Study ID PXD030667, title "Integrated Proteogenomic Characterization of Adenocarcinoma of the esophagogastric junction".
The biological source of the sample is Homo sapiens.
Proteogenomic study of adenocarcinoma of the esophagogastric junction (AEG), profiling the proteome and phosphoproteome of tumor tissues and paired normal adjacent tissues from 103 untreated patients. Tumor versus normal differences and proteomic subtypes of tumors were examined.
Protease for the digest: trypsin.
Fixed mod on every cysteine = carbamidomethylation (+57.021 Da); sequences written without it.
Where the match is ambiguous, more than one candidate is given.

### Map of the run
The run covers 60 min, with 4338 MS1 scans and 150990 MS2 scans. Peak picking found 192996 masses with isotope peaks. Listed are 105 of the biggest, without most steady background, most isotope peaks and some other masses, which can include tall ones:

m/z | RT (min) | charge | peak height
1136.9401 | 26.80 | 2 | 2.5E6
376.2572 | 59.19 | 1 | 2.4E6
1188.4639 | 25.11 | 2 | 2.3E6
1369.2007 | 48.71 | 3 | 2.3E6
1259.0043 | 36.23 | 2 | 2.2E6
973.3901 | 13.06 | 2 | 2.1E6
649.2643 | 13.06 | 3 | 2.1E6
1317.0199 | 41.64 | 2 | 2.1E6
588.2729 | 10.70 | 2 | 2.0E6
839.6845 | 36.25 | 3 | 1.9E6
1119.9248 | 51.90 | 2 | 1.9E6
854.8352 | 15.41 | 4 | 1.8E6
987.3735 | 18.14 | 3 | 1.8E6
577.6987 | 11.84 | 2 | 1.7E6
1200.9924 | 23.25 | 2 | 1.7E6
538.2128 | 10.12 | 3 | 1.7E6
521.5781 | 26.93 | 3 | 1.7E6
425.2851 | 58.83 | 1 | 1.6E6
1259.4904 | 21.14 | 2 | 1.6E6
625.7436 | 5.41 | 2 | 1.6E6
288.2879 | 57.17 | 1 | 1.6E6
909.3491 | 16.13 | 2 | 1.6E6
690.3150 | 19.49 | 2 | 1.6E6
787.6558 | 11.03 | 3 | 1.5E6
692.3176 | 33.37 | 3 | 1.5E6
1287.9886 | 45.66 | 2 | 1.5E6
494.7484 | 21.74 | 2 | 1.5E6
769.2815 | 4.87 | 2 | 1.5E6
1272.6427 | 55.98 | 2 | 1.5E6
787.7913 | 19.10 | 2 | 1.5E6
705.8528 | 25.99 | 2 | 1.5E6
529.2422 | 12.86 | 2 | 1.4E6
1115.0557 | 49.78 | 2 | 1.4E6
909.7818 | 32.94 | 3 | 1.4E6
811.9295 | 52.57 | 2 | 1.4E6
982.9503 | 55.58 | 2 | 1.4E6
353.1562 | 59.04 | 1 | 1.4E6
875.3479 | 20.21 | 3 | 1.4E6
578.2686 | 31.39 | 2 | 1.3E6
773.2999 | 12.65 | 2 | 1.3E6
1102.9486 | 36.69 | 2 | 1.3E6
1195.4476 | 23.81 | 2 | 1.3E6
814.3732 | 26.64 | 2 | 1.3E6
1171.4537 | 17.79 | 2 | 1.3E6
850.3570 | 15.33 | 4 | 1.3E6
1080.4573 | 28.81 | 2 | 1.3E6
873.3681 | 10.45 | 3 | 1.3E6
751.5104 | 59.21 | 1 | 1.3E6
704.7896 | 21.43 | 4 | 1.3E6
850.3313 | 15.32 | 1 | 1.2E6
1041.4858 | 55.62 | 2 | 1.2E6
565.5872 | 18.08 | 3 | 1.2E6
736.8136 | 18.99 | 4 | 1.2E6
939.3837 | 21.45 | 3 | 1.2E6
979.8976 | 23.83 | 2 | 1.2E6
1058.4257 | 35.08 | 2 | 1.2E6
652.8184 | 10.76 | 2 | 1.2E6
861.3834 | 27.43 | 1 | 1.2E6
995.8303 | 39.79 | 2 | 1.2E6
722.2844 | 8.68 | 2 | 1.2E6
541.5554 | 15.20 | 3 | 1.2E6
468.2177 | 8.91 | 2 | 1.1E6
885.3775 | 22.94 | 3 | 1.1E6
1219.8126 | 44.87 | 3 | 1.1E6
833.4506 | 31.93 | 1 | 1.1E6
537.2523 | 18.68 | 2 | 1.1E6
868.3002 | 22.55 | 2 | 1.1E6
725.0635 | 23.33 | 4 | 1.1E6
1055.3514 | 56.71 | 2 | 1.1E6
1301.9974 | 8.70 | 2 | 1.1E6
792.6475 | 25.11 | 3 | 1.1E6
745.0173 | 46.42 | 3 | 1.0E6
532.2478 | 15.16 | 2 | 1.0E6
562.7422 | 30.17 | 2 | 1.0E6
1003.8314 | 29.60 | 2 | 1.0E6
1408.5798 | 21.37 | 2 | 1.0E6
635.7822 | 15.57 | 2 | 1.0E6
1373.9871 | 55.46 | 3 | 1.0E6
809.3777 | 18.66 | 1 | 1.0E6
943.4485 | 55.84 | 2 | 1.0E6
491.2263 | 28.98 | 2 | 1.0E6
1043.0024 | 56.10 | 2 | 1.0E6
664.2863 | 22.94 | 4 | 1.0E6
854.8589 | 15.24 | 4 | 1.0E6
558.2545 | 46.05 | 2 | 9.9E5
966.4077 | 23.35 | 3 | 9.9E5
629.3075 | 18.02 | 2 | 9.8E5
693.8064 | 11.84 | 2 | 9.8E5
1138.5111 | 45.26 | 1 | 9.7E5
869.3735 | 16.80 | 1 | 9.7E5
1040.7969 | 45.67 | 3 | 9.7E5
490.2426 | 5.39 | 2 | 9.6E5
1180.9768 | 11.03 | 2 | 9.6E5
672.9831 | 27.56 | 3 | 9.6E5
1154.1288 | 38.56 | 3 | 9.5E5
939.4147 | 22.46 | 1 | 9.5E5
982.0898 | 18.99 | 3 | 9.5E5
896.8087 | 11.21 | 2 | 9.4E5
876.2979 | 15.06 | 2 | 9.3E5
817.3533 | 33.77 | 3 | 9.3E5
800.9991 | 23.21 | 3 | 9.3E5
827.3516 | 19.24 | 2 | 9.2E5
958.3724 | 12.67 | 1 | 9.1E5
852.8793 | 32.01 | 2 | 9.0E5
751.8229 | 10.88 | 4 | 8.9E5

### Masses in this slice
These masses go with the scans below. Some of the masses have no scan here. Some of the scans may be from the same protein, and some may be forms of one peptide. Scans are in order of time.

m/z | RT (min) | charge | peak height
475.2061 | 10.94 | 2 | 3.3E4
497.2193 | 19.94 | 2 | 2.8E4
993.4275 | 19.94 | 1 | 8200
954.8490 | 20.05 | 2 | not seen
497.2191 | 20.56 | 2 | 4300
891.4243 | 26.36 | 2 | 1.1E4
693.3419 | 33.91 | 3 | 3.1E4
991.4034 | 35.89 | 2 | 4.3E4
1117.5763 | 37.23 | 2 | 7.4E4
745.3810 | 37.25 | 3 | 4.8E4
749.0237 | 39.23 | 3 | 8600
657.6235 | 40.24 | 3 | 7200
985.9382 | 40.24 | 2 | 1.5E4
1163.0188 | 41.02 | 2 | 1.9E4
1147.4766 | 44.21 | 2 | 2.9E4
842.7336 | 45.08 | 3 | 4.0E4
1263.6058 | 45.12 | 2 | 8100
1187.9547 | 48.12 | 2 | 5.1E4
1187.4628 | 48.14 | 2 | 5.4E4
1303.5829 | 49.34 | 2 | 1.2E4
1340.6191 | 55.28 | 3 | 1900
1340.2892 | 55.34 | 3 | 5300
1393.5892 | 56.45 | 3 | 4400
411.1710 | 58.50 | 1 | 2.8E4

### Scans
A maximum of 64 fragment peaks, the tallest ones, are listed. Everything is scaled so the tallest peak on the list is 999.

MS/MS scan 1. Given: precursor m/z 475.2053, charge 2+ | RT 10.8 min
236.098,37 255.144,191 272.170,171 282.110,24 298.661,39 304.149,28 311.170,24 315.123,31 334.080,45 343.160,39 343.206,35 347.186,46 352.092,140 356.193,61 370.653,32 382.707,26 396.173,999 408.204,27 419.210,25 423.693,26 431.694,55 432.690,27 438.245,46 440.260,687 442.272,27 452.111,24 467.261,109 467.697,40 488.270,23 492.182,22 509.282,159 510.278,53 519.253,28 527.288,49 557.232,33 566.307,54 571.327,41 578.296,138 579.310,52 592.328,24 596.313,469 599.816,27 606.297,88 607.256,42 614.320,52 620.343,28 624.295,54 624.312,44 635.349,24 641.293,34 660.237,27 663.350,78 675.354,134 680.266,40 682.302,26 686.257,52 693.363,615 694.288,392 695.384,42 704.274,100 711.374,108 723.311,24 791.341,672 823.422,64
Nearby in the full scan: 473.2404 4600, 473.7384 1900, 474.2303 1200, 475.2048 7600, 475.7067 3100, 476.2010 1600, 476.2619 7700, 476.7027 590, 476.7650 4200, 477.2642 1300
Putative peptide: SAPSS(ph)PAPR
Estimated probability: 98%
Alternative assignments: none close
From: DENN domain-containing protein 4B (DENND4B, O75064)
Annotation: 272.170 is y(2) | 343.206 is y(3) | 440.260 is y(4) | 607.256 is y(5) | 694.288 is y(6) | 791.341 is y(7) | 396.173 is y(7)++ | 431.694 is y(8)++ | 343.160 is b(4) | 255.144 is y(2)-NH3 | 509.282 is y(5)-H3PO4 | 596.313 is y(6)-H3PO4 | 298.661 is y(6)-H3PO4++ | 693.363 is y(7)-H3PO4 | 347.186 is y(7)-H3PO4++ | 382.707 is y(8)-H3PO4++ | 660.237 is b(7)-H2O | 334.080 is int. PSS(ph)-H2O | 352.092 is int. PSS(ph)

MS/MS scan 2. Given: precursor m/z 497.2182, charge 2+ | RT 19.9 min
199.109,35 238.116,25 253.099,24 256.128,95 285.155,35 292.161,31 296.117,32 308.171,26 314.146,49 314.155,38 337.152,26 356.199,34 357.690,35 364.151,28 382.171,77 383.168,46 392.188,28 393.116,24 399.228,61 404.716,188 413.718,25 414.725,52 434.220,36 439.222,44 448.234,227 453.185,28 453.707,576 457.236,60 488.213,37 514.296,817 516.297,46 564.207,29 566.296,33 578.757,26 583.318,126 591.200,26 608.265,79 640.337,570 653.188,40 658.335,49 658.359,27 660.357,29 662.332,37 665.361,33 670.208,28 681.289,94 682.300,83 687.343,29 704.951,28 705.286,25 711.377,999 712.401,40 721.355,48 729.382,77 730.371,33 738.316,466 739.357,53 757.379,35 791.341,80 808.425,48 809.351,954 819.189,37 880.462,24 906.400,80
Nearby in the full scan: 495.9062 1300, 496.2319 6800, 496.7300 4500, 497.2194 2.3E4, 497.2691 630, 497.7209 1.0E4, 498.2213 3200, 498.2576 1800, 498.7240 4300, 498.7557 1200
Putative peptide: SPAGS(ph)PELR
Estimated probability: 99%
Alternative assignments: none close
From: Chromosome alignment-maintaining phosphoprotein 1 (CHAMP1, Q96JM3)
Annotation: 514.296 is y(4) | 681.289 is y(5) | 738.316 is y(6) | 809.351 is y(7) | 906.400 is y(8) | 453.707 is y(8)++ | 256.128 is b(3) | 399.228 is y(3)-H2O | 583.318 is y(5)-H3PO4 | 292.161 is y(5)-H3PO4++ | 640.337 is y(6)-H3PO4 | 711.377 is y(7)-H3PO4 | 791.341 is y(7)-H2O | 808.425 is y(8)-H3PO4 | 404.716 is y(8)-H3PO4++ | 238.116 is b(3)-H2O | 382.171 is b(5)-H3PO4 | 608.265 is b(7)-H3PO4 | 721.355 is b(8)-H3PO4 | 448.234 is prec-H3PO4++ | 488.213 is prec-H2O++ | 393.116 is int. PAGS(ph)

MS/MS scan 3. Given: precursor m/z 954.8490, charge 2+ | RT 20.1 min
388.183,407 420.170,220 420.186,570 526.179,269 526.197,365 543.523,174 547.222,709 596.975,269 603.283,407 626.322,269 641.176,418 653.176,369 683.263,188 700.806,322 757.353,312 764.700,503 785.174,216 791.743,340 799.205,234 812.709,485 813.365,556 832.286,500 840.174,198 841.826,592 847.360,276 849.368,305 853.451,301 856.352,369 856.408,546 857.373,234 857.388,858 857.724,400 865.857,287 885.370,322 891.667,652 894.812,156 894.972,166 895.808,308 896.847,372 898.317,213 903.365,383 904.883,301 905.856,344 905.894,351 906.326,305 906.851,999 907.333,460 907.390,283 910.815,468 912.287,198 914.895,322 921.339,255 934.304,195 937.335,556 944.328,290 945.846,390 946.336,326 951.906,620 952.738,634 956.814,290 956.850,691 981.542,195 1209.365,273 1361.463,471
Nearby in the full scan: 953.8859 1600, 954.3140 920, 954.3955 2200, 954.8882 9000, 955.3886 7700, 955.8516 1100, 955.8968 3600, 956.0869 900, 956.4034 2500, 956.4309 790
Putative peptide: S(ph)ASYSSGHS(ph)QGPGPNMGK
Estimated probability: 25%
Alternative assignments: S(ph)ASYSS(ph)GHSQGPGPNMGK (5%); S(ph)ASYS(ph)SGHSQGPGPNMGK (5%); SAS(ph)YSSGHS(ph)QGPGPNMGK (5%)
From: Apelin receptor (APLNR, P35414), if the peptide is right
Annotation (first sequence): 603.283 is y(6) | 757.353 is y(8) | 1209.365 is b(11) | 905.856 is prec-H3PO4++ | 945.846 is prec-H2O++ | 946.336 is prec-NH3++

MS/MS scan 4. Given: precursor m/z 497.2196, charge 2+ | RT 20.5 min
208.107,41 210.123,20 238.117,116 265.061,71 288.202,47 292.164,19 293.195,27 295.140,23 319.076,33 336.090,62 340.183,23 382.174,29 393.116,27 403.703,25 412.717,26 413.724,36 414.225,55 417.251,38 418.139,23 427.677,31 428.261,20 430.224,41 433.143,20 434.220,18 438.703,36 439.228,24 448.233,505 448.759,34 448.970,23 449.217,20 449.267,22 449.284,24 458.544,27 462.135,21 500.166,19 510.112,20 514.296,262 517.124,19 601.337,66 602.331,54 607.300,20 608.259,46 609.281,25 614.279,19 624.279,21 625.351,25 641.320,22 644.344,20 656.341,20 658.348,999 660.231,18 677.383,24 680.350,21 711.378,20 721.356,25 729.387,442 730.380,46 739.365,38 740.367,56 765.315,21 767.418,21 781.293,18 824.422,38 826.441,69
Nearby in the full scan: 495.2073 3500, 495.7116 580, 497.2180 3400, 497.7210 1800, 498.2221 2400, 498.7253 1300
Putative peptide: S(ph)PAGSPELR
Estimated probability: 99%
Alternative assignments: none close
From: Chromosome alignment-maintaining phosphoprotein 1 (CHAMP1, Q96JM3)
Annotation: 288.202 is y(2) | 417.251 is y(3) | 514.296 is y(4) | 601.337 is y(5) | 658.348 is y(6) | 729.387 is y(7) | 826.441 is y(8) | 413.724 is y(8)++ | 265.061 is b(2) | 336.090 is b(3) | 393.116 is b(4) | 292.164 is y(5)-H2O++ | 641.320 is y(6)-NH3 | 711.378 is y(7)-H2O | 238.117 is b(3)-H3PO4 | 295.140 is b(4)-H3PO4 | 382.174 is b(5)-H3PO4 | 462.135 is b(5)-H2O | 608.259 is b(7)-H3PO4 | 721.356 is b(8)-H3PO4 | 448.233 is prec-H3PO4++

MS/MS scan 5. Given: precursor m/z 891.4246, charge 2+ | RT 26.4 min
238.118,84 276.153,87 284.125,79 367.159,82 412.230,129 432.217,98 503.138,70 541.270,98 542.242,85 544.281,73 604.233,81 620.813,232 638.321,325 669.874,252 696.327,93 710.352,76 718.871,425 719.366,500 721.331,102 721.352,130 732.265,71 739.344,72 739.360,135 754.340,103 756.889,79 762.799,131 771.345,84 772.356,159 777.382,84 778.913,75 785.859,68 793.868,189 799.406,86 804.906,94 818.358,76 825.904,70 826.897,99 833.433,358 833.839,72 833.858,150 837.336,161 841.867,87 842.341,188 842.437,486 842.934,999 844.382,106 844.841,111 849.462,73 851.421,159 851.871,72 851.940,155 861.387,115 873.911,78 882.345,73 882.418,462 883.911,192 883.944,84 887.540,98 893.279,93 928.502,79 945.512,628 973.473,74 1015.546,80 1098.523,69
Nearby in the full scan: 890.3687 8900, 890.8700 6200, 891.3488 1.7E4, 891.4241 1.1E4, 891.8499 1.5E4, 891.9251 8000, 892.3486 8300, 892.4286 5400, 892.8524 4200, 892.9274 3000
Putative peptide: ETDPVKS(ph)PPLPEHQK
Estimated probability: 99%
Alternative assignments: none close
From: Chromosome alignment-maintaining phosphoprotein 1 (CHAMP1, Q96JM3)
Annotation: 412.230 is y(3) | 541.270 is y(4) | 638.321 is y(5) | 945.512 is y(8) | 620.813 is y(10)++ | 718.871 is y(12)++ | 826.897 is y(14)++ | 542.242 is b(5) | 837.336 is b(7) | 754.340 is b(13)++ | 818.358 is b(14)++ | 928.502 is y(8)-NH3 | 669.874 is y(12)-H3PO4++ | 710.352 is y(12)-NH3++ | 739.360 is b(7)-H3PO4 | 842.437 is prec-H3PO4++ | 882.418 is prec-H2O++ | 719.366 is y(12)++ M+1

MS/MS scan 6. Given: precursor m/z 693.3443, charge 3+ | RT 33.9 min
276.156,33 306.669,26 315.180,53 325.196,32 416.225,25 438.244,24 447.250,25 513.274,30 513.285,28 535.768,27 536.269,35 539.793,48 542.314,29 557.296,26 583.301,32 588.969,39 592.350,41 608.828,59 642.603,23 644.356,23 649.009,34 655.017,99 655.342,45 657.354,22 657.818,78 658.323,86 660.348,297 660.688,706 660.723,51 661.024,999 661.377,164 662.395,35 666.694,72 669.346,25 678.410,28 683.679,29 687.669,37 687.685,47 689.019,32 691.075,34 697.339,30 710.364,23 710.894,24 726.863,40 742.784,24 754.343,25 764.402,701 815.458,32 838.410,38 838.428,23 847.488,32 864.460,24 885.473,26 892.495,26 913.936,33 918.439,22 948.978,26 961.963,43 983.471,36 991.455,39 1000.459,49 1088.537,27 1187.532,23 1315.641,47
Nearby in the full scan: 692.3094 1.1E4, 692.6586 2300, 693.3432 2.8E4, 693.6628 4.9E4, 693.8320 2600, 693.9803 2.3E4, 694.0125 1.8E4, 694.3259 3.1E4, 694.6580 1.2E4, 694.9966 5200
Putative peptide: RPAPAVS(ph)PGSWKPGPPGSPR
Estimated probability: 99%
Alternative assignments: none close
From: Chromosome alignment-maintaining phosphoprotein 1 (CHAMP1, Q96JM3)
Annotation: 416.225 is y(4) | 513.274 is y(5) | 764.402 is y(8) | 892.495 is y(9) | 539.793 is y(10)++ | 583.301 is y(11)++ | 660.348 is y(13)++ | 325.196 is b(3) | 592.350 is b(6) | 1000.459 is b(10) | 657.818 is b(12)++ | 438.244 is y(9)-NH3++ | 661.377 is b(7)-H3PO4 | 815.458 is b(9)-H3PO4 | 608.828 is b(12)-H3PO4++ | 657.354 is b(13)-H3PO4++ | 697.339 is b(13)-H2O++ | 660.688 is prec-H3PO4+++ | 687.669 is prec-NH3+++ | 315.180 is int. WK | 658.323 is b(12)++ M+1 | 661.024 is prec-H3PO4+++ M+1

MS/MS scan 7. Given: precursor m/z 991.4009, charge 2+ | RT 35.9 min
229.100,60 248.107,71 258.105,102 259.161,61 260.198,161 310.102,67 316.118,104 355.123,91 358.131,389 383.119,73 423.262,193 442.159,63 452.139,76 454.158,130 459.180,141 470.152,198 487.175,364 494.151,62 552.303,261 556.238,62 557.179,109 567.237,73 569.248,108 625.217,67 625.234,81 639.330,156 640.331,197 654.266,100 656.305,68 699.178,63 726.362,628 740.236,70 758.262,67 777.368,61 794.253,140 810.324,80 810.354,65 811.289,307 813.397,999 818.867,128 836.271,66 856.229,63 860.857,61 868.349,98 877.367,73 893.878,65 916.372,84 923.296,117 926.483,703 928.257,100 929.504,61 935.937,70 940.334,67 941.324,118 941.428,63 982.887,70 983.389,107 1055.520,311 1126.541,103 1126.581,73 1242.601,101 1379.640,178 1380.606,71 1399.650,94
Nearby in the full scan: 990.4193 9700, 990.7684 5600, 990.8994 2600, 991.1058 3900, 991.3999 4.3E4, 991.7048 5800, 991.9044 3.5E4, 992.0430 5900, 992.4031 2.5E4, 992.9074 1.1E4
Putative peptide: DNQESS(ph)DAELSSSEYIK
Estimated probability: 70%
Alternative assignments: DNQES(ph)SDAELSSSEYIK (25%)
From: Chromosome alignment-maintaining phosphoprotein 1 (CHAMP1, Q96JM3)
Annotation (first sequence): 260.198 is y(2) | 423.262 is y(3) | 552.303 is y(4) | 639.330 is y(5) | 726.362 is y(6) | 813.397 is y(7) | 926.483 is y(8) | 1055.520 is y(9) | 1126.581 is y(10) | 358.131 is b(3) | 487.175 is b(4) | 856.229 is b(7) | 868.349 is y(15)-NH3++ | 470.152 is b(4)-NH3 | 557.179 is b(5)-NH3 | 758.262 is b(7)-H3PO4 | 459.180 is a(4) | 982.887 is prec-NH3++ | 983.389 is prec-NH3++ M+1

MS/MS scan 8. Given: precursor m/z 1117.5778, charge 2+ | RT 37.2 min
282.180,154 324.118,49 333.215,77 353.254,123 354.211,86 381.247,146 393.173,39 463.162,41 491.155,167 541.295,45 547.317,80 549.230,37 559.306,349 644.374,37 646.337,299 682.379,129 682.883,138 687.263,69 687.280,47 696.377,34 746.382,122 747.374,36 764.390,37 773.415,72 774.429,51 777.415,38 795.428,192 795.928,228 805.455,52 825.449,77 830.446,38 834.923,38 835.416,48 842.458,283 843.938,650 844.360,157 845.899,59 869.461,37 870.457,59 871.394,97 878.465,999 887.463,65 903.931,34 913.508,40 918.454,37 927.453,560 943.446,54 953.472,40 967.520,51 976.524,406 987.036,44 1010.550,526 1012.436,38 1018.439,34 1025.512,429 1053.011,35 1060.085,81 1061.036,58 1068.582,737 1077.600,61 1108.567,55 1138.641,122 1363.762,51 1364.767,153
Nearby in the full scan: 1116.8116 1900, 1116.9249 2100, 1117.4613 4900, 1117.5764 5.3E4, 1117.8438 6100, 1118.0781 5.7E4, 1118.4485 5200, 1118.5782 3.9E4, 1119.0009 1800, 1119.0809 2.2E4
Putative peptide: LAPVPS(ph)PEPQKPAPVSPESVK
Estimated probability: 99%
Alternative assignments: none close
From: Chromosome alignment-maintaining phosphoprotein 1 (CHAMP1, Q96JM3)
Annotation: 333.215 is y(3) | 559.306 is y(5) | 646.337 is y(6) | 842.458 is y(8) | 1010.550 is y(10) | 1138.641 is y(11) | 1363.762 is y(13) | 682.379 is y(13)++ | 795.428 is y(15)++ | 927.453 is y(17)++ | 1025.512 is y(19)++ | 1061.036 is y(20)++ | 282.180 is b(3) | 381.247 is b(4) | 871.394 is b(8) | 541.295 is y(5)-H2O | 878.465 is y(17)-H3PO4++ | 918.454 is y(17)-H2O++ | 976.524 is y(19)-H3PO4++ | 547.317 is b(6)-H3PO4 | 644.374 is b(7)-H3PO4 | 773.415 is b(8)-H3PO4 | 353.254 is a(4) | 1068.582 is prec-H3PO4++ | 1108.567 is prec-H2O++ | 354.211 is int. PQK | 491.155 is int. PS(ph)PE | 682.883 is y(13)++ M+1 | 795.928 is y(15)++ M+1

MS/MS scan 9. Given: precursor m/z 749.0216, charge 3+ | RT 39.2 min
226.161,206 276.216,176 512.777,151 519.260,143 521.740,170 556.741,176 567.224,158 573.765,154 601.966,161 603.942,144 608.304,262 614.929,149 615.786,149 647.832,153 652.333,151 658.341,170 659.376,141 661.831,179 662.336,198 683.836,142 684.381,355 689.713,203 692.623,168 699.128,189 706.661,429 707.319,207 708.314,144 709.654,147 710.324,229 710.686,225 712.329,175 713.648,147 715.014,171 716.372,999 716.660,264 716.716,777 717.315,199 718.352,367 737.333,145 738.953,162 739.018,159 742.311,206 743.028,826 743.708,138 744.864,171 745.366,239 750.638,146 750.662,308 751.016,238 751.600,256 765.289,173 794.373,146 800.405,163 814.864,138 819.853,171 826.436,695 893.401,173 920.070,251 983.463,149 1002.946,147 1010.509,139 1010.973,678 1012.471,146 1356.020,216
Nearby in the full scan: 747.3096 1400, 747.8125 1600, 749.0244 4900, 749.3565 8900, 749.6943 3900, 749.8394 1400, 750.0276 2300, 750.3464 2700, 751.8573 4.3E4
Putative peptide: KPGPPLS(ph)PEIRS(ph)PAGSPELR
Estimated probability: 60%
Alternative assignments: none close
From: Chromosome alignment-maintaining phosphoprotein 1 (CHAMP1, Q96JM3), if the peptide is right
Annotation: 658.341 is y(6) | 826.436 is y(8) | 744.864 is y(13)++ | 983.463 is b(9) | 710.324 is b(12)++ | 794.373 is b(14)++ | 819.853 is y(14)-NH3++ | 659.376 is b(7)-H3PO4 | 716.372 is prec-H3PO4+++ | 743.028 is prec-H2O+++ | 745.366 is y(13)++ M+1

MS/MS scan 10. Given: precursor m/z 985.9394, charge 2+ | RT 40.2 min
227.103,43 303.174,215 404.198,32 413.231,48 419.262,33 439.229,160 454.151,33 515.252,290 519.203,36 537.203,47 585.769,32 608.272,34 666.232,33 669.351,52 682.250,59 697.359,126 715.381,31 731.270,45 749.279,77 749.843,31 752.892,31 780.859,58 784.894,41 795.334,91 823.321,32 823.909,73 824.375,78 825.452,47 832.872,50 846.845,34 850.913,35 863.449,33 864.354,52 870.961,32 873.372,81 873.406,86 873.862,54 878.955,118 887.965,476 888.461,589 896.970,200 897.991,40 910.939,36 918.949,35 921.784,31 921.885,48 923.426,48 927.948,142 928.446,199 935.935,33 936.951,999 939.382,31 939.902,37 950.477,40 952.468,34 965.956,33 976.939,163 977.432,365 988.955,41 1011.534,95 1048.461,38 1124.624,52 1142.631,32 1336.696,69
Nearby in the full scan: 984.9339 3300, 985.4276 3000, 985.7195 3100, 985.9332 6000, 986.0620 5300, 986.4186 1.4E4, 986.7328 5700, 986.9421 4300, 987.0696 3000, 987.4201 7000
Putative peptide: KPSGS(ph)PDLWKLS(ph)PDQR
Estimated probability: 95%
Alternative assignments: none close
From: Chromosome alignment-maintaining phosphoprotein 1 (CHAMP1, Q96JM3)
Annotation: 303.174 is y(2) | 515.252 is y(4) | 682.250 is y(5) | 795.334 is y(6) | 923.426 is y(7) | 873.372 is y(14)++ | 921.885 is y(15)++ | 537.203 is b(5) | 749.279 is b(7) | 697.359 is y(6)-H3PO4 | 825.452 is y(7)-H3PO4 | 1011.534 is y(8)-H3PO4 | 1124.624 is y(9)-H3PO4 | 1336.696 is y(11)-H3PO4 | 780.859 is y(13)-H3PO4++ | 824.375 is y(14)-H3PO4++ | 864.354 is y(14)-H2O++ | 439.229 is b(5)-H3PO4 | 731.270 is b(7)-H2O | 950.477 is b(9)-H3PO4 | 936.951 is prec-H3PO4++ | 976.939 is prec-H2O++ | 977.432 is prec-NH3++

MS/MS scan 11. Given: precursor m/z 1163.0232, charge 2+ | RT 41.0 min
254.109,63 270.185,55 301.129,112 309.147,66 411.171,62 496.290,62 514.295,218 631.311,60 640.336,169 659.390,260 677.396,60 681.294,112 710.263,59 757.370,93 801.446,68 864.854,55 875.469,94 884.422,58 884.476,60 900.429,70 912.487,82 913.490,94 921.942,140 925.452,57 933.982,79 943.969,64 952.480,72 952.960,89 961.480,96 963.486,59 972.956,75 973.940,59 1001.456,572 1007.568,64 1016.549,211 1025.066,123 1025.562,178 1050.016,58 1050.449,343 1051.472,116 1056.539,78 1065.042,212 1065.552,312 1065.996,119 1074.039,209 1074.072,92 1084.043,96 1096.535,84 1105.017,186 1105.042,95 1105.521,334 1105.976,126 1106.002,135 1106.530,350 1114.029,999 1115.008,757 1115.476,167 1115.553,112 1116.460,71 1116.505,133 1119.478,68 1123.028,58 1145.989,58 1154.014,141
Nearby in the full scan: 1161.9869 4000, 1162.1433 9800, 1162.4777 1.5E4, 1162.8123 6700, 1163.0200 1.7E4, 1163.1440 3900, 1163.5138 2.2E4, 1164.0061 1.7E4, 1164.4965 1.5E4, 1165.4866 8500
Putative peptide: KPGPPLS(ph)PEIRS(ph)PAGS(ph)PELR
Estimated probability: 65%
Alternative assignments: none close
From: Chromosome alignment-maintaining phosphoprotein 1 (CHAMP1, Q96JM3), if the peptide is right
Annotation: 514.295 is y(4) | 681.294 is y(5) | 1050.449 is y(18)++ | 757.370 is b(7) | 1096.535 is b(10) | 496.290 is y(4)-H2O | 640.336 is y(6)-H3PO4 | 972.956 is y(17)-H3PO4++ | 1001.456 is y(18)-H3PO4++ | 659.390 is b(7)-H3PO4 | 1114.029 is prec-H3PO4++ | 1154.014 is prec-H2O++

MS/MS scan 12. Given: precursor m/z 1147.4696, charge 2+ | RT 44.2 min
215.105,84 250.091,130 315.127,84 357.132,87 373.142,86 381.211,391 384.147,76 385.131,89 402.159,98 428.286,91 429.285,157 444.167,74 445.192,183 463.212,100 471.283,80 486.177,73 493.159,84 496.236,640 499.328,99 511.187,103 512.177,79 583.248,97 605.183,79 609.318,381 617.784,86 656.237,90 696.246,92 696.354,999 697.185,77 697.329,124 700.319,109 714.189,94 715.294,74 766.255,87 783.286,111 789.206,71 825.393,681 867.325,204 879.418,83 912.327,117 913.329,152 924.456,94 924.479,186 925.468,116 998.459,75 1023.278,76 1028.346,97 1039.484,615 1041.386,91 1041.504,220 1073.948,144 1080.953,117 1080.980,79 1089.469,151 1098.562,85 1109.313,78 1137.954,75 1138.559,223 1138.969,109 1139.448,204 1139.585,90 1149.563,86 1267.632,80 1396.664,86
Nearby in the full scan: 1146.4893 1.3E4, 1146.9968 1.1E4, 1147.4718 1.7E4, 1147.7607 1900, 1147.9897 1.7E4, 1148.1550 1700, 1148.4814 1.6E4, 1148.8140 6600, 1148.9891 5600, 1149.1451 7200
Putative peptide: GQESSS(ph)DQEQVDVESIDFSK
Estimated probability: 55%
Alternative assignments: GQESS(ph)SDQEQVDVESIDFSK (40%)
From: Chromosome alignment-maintaining phosphoprotein 1 (CHAMP1, Q96JM3)
Annotation (first sequence): 381.211 is y(3) | 496.236 is y(4) | 609.318 is y(5) | 696.354 is y(6) | 825.393 is y(7) | 924.456 is y(8) | 1039.484 is y(9) | 1138.559 is y(10) | 315.127 is b(3) | 402.159 is b(4) | 384.147 is b(4)-H2O | 385.131 is b(4)-NH3 | 445.192 is int. ESID | 463.212 is int. SIDF

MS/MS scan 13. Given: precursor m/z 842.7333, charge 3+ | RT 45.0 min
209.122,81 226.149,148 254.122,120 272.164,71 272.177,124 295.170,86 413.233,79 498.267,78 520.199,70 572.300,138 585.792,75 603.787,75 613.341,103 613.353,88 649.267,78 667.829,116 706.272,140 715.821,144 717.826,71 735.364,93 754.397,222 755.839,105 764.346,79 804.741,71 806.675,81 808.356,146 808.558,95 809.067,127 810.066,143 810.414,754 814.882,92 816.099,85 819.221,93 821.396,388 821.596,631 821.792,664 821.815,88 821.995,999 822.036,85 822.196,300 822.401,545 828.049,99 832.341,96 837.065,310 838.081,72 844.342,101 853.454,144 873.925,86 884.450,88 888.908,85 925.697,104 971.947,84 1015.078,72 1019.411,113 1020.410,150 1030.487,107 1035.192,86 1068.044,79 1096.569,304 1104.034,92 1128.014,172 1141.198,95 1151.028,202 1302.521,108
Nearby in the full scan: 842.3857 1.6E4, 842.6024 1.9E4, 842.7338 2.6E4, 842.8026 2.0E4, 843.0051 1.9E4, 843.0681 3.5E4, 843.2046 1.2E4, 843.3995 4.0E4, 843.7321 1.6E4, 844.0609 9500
Putative peptide: KPS(ph)PSESPEPWKPFPAVSPEPR
Estimated probability: 70%
Alternative assignments: KPSPS(ph)ESPEPWKPFPAVSPEPR (10%); KPSPSES(ph)PEPWKPFPAVSPEPR (10%)
From: Chromosome alignment-maintaining phosphoprotein 1 (CHAMP1, Q96JM3)
Annotation (first sequence): 272.177 is y(2) | 498.267 is y(4) | 1096.569 is y(10) | 754.397 is y(13)++ | 1151.028 is y(20)++ | 706.272 is b(6) | 1019.411 is b(9) | 1302.521 is b(11) | 715.821 is b(12)++ | 764.346 is b(13)++ | 1128.014 is b(20)++ | 810.414 is y(14)-NH3++ | 755.839 is b(13)-NH3++ | 810.066 is prec-H3PO4+++ | 837.065 is prec-NH3+++

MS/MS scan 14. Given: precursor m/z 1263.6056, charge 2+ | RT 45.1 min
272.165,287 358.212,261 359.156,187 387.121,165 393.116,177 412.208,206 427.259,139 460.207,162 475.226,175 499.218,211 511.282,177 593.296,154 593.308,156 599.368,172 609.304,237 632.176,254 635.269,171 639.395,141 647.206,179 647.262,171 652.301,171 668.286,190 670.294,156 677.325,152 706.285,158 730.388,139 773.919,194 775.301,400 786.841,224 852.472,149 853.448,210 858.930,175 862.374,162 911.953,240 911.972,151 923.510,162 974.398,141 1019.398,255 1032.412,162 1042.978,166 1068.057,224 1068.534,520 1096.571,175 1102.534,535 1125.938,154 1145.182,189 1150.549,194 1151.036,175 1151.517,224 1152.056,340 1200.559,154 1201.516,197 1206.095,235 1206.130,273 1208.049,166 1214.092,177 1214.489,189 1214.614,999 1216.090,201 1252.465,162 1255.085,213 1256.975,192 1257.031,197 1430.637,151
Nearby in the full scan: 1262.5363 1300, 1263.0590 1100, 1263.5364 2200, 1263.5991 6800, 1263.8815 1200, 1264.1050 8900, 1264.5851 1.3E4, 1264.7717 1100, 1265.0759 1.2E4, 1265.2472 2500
Putative peptide: KPS(ph)PSESPEPWKPFPAVSPEPR
Estimated probability: 55%
Alternative assignments: KPSPS(ph)ESPEPWKPFPAVSPEPR (20%); KPSPSES(ph)PEPWKPFPAVSPEPR (10%)
From: Chromosome alignment-maintaining phosphoprotein 1 (CHAMP1, Q96JM3)
Annotation (first sequence): 852.472 is y(8) | 1096.571 is y(10) | 1151.036 is y(20)++ | 706.285 is b(6) | 1019.398 is b(9) | 1430.637 is b(12) | 858.930 is y(15)-NH3++ | 1150.549 is y(21)-H3PO4++ | 775.301 is b(7)-H2O | 1214.614 is prec-H3PO4++ | 1255.085 is prec-NH3++

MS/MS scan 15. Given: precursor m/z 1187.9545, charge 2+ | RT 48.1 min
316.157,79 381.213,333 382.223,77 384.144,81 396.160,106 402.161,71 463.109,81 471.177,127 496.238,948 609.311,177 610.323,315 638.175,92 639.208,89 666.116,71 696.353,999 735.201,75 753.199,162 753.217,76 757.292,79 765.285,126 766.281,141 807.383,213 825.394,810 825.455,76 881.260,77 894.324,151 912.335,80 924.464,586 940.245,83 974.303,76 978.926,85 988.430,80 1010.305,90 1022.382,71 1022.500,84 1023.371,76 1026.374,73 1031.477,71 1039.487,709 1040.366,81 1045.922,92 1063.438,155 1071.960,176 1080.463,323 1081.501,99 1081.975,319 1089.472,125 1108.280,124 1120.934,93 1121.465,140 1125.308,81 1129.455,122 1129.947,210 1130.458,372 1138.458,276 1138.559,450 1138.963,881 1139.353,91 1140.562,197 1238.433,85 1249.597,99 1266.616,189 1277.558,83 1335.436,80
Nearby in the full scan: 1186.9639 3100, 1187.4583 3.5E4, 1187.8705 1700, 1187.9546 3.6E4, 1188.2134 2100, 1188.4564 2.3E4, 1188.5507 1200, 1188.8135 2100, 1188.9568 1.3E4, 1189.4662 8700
Putative peptide: GQESS(ph)S(ph)DQEQVDVESIDFSK with an M+1 precursor
Estimated probability: 80%
Alternative assignments: GQES(ph)SS(ph)DQEQVDVESIDFSK with an M+1 precursor (15%)
From: Chromosome alignment-maintaining phosphoprotein 1 (CHAMP1, Q96JM3)
Annotation (first sequence): 381.213 is y(3) | 496.238 is y(4) | 696.353 is y(6) | 825.394 is y(7) | 924.464 is y(8) | 1039.487 is y(9) | 1138.559 is y(10) | 1266.616 is y(11) | 402.161 is b(4) | 1108.280 is b(9) | 807.383 is y(7)-H2O | 1249.597 is y(11)-NH3 | 1045.922 is y(18)-H3PO4++ | 471.177 is b(5)-H3PO4 | 638.175 is b(6)-H3PO4 | 881.260 is b(8)-H3PO4 | 1010.305 is b(9)-H3PO4 | 1138.458 is prec-H3PO4++ | 1138.963 is prec-H3PO4++ M+1

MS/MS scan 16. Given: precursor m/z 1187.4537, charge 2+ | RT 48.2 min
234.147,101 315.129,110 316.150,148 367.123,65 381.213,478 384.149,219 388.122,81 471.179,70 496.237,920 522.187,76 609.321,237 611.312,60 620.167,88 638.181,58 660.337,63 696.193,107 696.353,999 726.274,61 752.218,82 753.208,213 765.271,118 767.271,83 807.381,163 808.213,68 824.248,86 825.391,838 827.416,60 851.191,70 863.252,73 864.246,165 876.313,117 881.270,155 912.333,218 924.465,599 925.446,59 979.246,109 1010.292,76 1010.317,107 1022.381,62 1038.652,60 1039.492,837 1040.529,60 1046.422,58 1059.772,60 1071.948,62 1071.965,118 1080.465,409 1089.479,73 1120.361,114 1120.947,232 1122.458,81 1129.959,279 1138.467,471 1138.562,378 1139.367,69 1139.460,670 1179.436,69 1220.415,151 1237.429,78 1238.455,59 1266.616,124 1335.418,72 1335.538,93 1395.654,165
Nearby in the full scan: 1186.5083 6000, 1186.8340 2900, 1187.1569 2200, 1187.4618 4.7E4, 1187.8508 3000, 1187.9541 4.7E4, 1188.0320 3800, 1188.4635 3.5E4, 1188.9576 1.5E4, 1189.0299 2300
Putative peptide: GQES(ph)SS(ph)DQEQVDVESIDFSK
Estimated probability: 65%
Alternative assignments: GQESS(ph)S(ph)DQEQVDVESIDFSK (20%); GQES(ph)S(ph)SDQEQVDVESIDFSK (15%)
From: Chromosome alignment-maintaining phosphoprotein 1 (CHAMP1, Q96JM3)
Annotation (first sequence): 234.147 is y(2) | 381.213 is y(3) | 496.237 is y(4) | 609.321 is y(5) | 696.353 is y(6) | 825.391 is y(7) | 924.465 is y(8) | 1039.492 is y(9) | 1138.562 is y(10) | 1266.616 is y(11) | 1395.654 is y(12) | 315.129 is b(3) | 851.191 is b(7) | 979.246 is b(8) | 1335.418 is b(11) | 807.381 is y(7)-H2O | 384.149 is b(4)-H3PO4 | 471.179 is b(5)-H3PO4 | 638.181 is b(6)-H3PO4 | 753.208 is b(7)-H3PO4 | 881.270 is b(8)-H3PO4 | 1010.317 is b(9)-H3PO4 | 1237.429 is b(11)-H3PO4 | 1138.467 is prec-H3PO4++ | 316.150 is int. VES

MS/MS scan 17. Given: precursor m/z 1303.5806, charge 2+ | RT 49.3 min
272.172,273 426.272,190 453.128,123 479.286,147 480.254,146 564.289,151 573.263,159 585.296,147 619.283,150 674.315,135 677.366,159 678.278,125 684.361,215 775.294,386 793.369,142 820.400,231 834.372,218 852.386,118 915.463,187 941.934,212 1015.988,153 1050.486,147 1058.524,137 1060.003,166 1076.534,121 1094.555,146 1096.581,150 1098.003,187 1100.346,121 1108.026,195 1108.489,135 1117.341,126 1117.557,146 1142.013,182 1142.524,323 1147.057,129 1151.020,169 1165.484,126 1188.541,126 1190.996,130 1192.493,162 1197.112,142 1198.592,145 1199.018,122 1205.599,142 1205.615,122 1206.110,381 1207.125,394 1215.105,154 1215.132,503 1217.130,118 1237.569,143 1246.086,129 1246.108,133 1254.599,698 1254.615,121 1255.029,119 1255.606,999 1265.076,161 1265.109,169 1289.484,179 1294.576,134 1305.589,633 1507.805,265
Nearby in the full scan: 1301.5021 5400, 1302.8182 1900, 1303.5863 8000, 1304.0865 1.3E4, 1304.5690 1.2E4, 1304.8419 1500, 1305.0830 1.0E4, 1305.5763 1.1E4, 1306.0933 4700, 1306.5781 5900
Putative peptide: KPS(ph)PSES(ph)PEPWKPFPAVSPEPR
Estimated probability: 50%
Alternative assignments: KPS(ph)PS(ph)ESPEPWKPFPAVSPEPR (35%); KPSPS(ph)ES(ph)PEPWKPFPAVSPEPR (5%)
From: Chromosome alignment-maintaining phosphoprotein 1 (CHAMP1, Q96JM3)
Annotation (first sequence): 272.172 is y(2) | 585.296 is y(5) | 684.361 is y(6) | 1096.581 is y(10) | 1507.805 is y(13) | 1190.996 is y(20)++ | 480.254 is y(4)-H2O | 941.934 is y(16)-H2O++ | 1050.486 is y(18)-NH3++ | 1058.524 is y(19)-H3PO4++ | 1142.013 is y(20)-H3PO4++ | 775.294 is b(7)-H3PO4 | 1254.599 is prec-H3PO4++ | 1294.576 is prec-H2O++ | 1142.524 is y(20)-H3PO4++ M+1

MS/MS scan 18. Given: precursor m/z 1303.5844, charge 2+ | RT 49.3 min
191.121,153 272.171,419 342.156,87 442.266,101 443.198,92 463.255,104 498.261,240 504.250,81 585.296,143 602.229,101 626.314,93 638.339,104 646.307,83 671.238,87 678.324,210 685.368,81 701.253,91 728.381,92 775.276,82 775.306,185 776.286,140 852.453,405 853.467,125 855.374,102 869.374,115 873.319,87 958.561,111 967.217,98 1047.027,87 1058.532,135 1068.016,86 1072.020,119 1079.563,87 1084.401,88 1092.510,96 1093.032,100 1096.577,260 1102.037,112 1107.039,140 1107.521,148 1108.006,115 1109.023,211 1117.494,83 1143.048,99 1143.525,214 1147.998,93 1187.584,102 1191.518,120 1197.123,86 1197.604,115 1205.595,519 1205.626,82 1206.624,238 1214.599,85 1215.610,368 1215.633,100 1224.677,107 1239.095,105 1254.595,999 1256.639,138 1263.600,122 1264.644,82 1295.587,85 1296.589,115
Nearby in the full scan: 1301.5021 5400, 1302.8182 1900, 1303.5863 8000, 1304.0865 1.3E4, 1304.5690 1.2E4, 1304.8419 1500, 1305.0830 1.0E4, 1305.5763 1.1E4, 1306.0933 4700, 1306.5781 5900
Putative peptide: KPS(ph)PSES(ph)PEPWKPFPAVSPEPR
Estimated probability: 50%
Alternative assignments: KPS(ph)PS(ph)ESPEPWKPFPAVSPEPR (35%)
From: Chromosome alignment-maintaining phosphoprotein 1 (CHAMP1, Q96JM3)
Annotation (first sequence): 272.171 is y(2) | 498.261 is y(4) | 585.296 is y(5) | 852.453 is y(8) | 1096.577 is y(10) | 1224.677 is y(11) | 1107.521 is y(19)++ | 1079.563 is y(10)-NH3 | 1058.532 is y(19)-H3PO4++ | 775.306 is b(7)-H3PO4 | 1254.595 is prec-H3PO4++

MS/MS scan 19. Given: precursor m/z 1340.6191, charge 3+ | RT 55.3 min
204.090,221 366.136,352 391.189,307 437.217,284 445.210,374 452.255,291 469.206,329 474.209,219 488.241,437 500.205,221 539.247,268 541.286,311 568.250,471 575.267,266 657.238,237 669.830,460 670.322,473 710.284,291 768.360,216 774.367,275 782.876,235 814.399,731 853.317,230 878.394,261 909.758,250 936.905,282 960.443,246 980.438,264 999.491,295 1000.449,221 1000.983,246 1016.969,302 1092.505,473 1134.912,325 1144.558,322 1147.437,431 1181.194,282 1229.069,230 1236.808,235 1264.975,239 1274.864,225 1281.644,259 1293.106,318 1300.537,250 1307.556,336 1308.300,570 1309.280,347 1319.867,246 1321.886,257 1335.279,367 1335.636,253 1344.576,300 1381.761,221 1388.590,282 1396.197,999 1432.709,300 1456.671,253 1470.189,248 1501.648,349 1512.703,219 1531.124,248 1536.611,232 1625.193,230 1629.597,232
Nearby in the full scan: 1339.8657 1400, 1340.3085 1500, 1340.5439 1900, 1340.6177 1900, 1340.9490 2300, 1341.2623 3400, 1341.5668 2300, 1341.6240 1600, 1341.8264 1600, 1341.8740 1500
Putative peptide: QSHFPETLGPPSASSPESPVLAAS(ph)PEPWGPSPAASPESR with an M+1 precursor
Estimated probability: 30%
Alternative assignments: QSHFPETLGPPSASSPESPVLAASPEPWGPS(ph)PAASPESR with an M+1 precursor (5%); QSHFPETLGPPSASS(ph)PESPVLAASPEPWGPSPAASPESR with an M+1 precursor (5%)
From: Chromosome alignment-maintaining phosphoprotein 1 (CHAMP1, Q96JM3), if the peptide is right
Annotation (first sequence): 391.189 is y(3) | 488.241 is y(4) | 575.267 is y(5) | 814.399 is y(8) | 669.830 is y(13)++ | 782.876 is y(15)++ | 1016.969 is b(20)++ | 1144.558 is b(23)++ | 774.367 is y(15)-NH3++ | 980.438 is b(9)-NH3 | 539.247 is b(10)-NH3++

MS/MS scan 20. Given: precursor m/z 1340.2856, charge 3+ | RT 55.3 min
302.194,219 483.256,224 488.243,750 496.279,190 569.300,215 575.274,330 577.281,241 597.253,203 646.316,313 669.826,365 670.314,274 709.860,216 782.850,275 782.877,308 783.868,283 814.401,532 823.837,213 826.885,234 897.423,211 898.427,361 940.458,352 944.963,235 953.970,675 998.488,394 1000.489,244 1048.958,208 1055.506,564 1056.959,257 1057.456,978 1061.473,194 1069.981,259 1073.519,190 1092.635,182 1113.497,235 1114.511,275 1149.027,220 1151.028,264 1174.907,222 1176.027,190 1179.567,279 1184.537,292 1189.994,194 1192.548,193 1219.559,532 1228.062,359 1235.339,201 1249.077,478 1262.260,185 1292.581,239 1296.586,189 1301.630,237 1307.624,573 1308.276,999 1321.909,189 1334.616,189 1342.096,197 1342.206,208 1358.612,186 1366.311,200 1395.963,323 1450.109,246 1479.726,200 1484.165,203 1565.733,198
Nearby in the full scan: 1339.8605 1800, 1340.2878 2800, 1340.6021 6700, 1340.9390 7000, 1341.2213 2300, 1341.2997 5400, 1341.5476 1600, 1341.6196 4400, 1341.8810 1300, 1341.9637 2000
Putative peptide: QSHFPETLGPPSASS(ph)PESPVLAASPEPWGPSPAASPESR
Estimated probability: 30%
Alternative assignments: QS(ph)HFPETLGPPSASSPESPVLAASPEPWGPSPAASPESR (20%); QSHFPETLGPPSASSPES(ph)PVLAASPEPWGPSPAASPESR (15%); QSHFPETLGPPSAS(ph)SPESPVLAASPEPWGPSPAASPESR (10%)
From: Chromosome alignment-maintaining phosphoprotein 1 (CHAMP1, Q96JM3), if the peptide is right
Annotation (first sequence): 488.243 is y(4) | 575.274 is y(5) | 646.316 is y(6) | 814.401 is y(8) | 998.488 is y(10) | 1055.506 is y(11) | 669.826 is y(13)++ | 782.877 is y(15)++ | 897.423 is y(18)++ | 953.970 is y(19)++ | 940.458 is b(8) | 1056.959 is b(20)++ | 1113.497 is b(21)++ | 1149.027 is b(22)++ | 1184.537 is b(23)++ | 1228.062 is b(24)++ | 944.963 is y(19)-H2O++ | 1176.027 is b(23)-NH3++ | 1219.559 is b(24)-NH3++ | 1307.624 is prec-H3PO4+++ | 1334.616 is prec-NH3+++

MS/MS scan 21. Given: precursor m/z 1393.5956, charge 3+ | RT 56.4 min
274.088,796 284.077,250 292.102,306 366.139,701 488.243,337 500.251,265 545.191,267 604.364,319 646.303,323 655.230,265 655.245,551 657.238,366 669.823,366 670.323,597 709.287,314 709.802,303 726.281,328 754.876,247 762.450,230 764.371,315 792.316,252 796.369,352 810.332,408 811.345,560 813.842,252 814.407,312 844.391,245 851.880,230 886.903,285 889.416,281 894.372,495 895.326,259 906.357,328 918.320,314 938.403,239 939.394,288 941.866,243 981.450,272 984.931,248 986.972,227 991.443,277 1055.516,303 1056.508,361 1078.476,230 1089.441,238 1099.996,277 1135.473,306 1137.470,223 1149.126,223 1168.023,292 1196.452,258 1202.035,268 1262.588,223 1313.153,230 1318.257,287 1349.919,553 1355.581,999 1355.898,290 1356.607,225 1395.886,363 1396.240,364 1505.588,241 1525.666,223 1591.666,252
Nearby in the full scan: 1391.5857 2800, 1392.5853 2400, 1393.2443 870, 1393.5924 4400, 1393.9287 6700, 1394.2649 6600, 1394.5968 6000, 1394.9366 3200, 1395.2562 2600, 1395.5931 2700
Putative peptide: QSHFPETLGPPSASS(ph)PESPVLAAS(ph)PEPWGPSPAAS(ph)PESR
Estimated probability: 20%
Alternative assignments: QSHFPETLGPPSASSPES(ph)PVLAAS(ph)PEPWGPSPAAS(ph)PESR (10%); QSHFPETLGPPSAS(ph)SPESPVLAAS(ph)PEPWGPSPAAS(ph)PESR (5%); QSHFPETLGPPS(ph)ASSPESPVLAAS(ph)PEPWGPSPAAS(ph)PESR (5%)
From: Chromosome alignment-maintaining phosphoprotein 1 (CHAMP1, Q96JM3), if the peptide is right
Annotation (first sequence): 488.243 is y(4) | 655.245 is y(5) | 726.281 is y(6) | 894.372 is y(8) | 1078.476 is y(10) | 1135.473 is y(11) | 709.802 is y(13)++ | 906.357 is y(16)++ | 941.866 is y(17)++ | 1591.666 is y(30)++ | 813.842 is y(15)-H2O++ | 984.931 is y(19)-H3PO4++ | 709.287 is b(6)-NH3 | 810.332 is b(7)-NH3

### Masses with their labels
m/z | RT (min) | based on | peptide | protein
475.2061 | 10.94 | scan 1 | SAPSS(ph)PAPR | DENND4B
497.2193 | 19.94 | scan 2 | SPAGS(ph)PELR | CHAMP1
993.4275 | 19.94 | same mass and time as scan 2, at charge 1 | SPAGS(ph)PELR | CHAMP1
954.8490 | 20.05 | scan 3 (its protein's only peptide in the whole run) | S(ph)ASYSSGHS(ph)QGPGPNMGK (only a guess) | APLNR, if the peptide is right (rests on one peptide)
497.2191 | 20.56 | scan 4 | S(ph)PAGSPELR | CHAMP1
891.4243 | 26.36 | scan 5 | ETDPVKS(ph)PPLPEHQK | CHAMP1
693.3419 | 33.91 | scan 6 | RPAPAVS(ph)PGSWKPGPPGSPR | CHAMP1
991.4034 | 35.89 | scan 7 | DNQESS(ph)DAELSSSEYIK (site uncertain) | CHAMP1
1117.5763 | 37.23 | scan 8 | LAPVPS(ph)PEPQKPAPVSPESVK | CHAMP1
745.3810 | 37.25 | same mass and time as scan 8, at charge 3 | LAPVPS(ph)PEPQKPAPVSPESVK | CHAMP1
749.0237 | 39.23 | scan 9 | KPGPPLS(ph)PEIRS(ph)PAGSPELR (uncertain) | CHAMP1, if the peptide is right
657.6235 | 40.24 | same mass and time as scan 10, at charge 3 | KPSGS(ph)PDLWKLS(ph)PDQR | CHAMP1
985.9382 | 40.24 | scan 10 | KPSGS(ph)PDLWKLS(ph)PDQR | CHAMP1
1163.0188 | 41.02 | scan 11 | KPGPPLS(ph)PEIRS(ph)PAGS(ph)PELR (uncertain) | CHAMP1, if the peptide is right
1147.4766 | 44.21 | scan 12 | GQESSS(ph)DQEQVDVESIDFSK (site uncertain) | CHAMP1
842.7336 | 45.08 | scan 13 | KPS(ph)PSESPEPWKPFPAVSPEPR (site uncertain) | CHAMP1
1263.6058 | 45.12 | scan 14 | KPS(ph)PSESPEPWKPFPAVSPEPR (site uncertain) | CHAMP1
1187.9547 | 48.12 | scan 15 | GQESS(ph)S(ph)DQEQVDVESIDFSK with an M+1 precursor (site uncertain) | CHAMP1
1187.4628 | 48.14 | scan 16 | GQES(ph)SS(ph)DQEQVDVESIDFSK (site uncertain) | CHAMP1
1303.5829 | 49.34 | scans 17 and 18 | KPS(ph)PSES(ph)PEPWKPFPAVSPEPR (site uncertain) | CHAMP1
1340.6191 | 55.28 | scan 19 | QSHFPETLGPPSASSPESPVLAAS(ph)PEPWGPSPAASPESR with an M+1 precursor (only a guess) | CHAMP1, if the peptide is right
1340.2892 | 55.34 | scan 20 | QSHFPETLGPPSASS(ph)PESPVLAASPEPWGPSPAASPESR (only a guess) | CHAMP1, if the peptide is right
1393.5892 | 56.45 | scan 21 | QSHFPETLGPPSASS(ph)PESPVLAAS(ph)PEPWGPSPAAS(ph)PESR (only a guess) | CHAMP1, if the peptide is right
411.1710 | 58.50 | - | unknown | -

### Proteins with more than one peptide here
- Scans 2, 4, 5, 6, 7, 8, 10, 12, 13, 14, 15, 16, 17 and 18: 8 peptides of Chromosome alignment-maintaining phosphoprotein 1 (CHAMP1, Q96JM3). These scans cover residues 102-116, 199-219, 280-321, 432-456, 622-638 and 648-667 of its 812 residues. Scans 9, 11, 19, 20 and 21 may belong here too.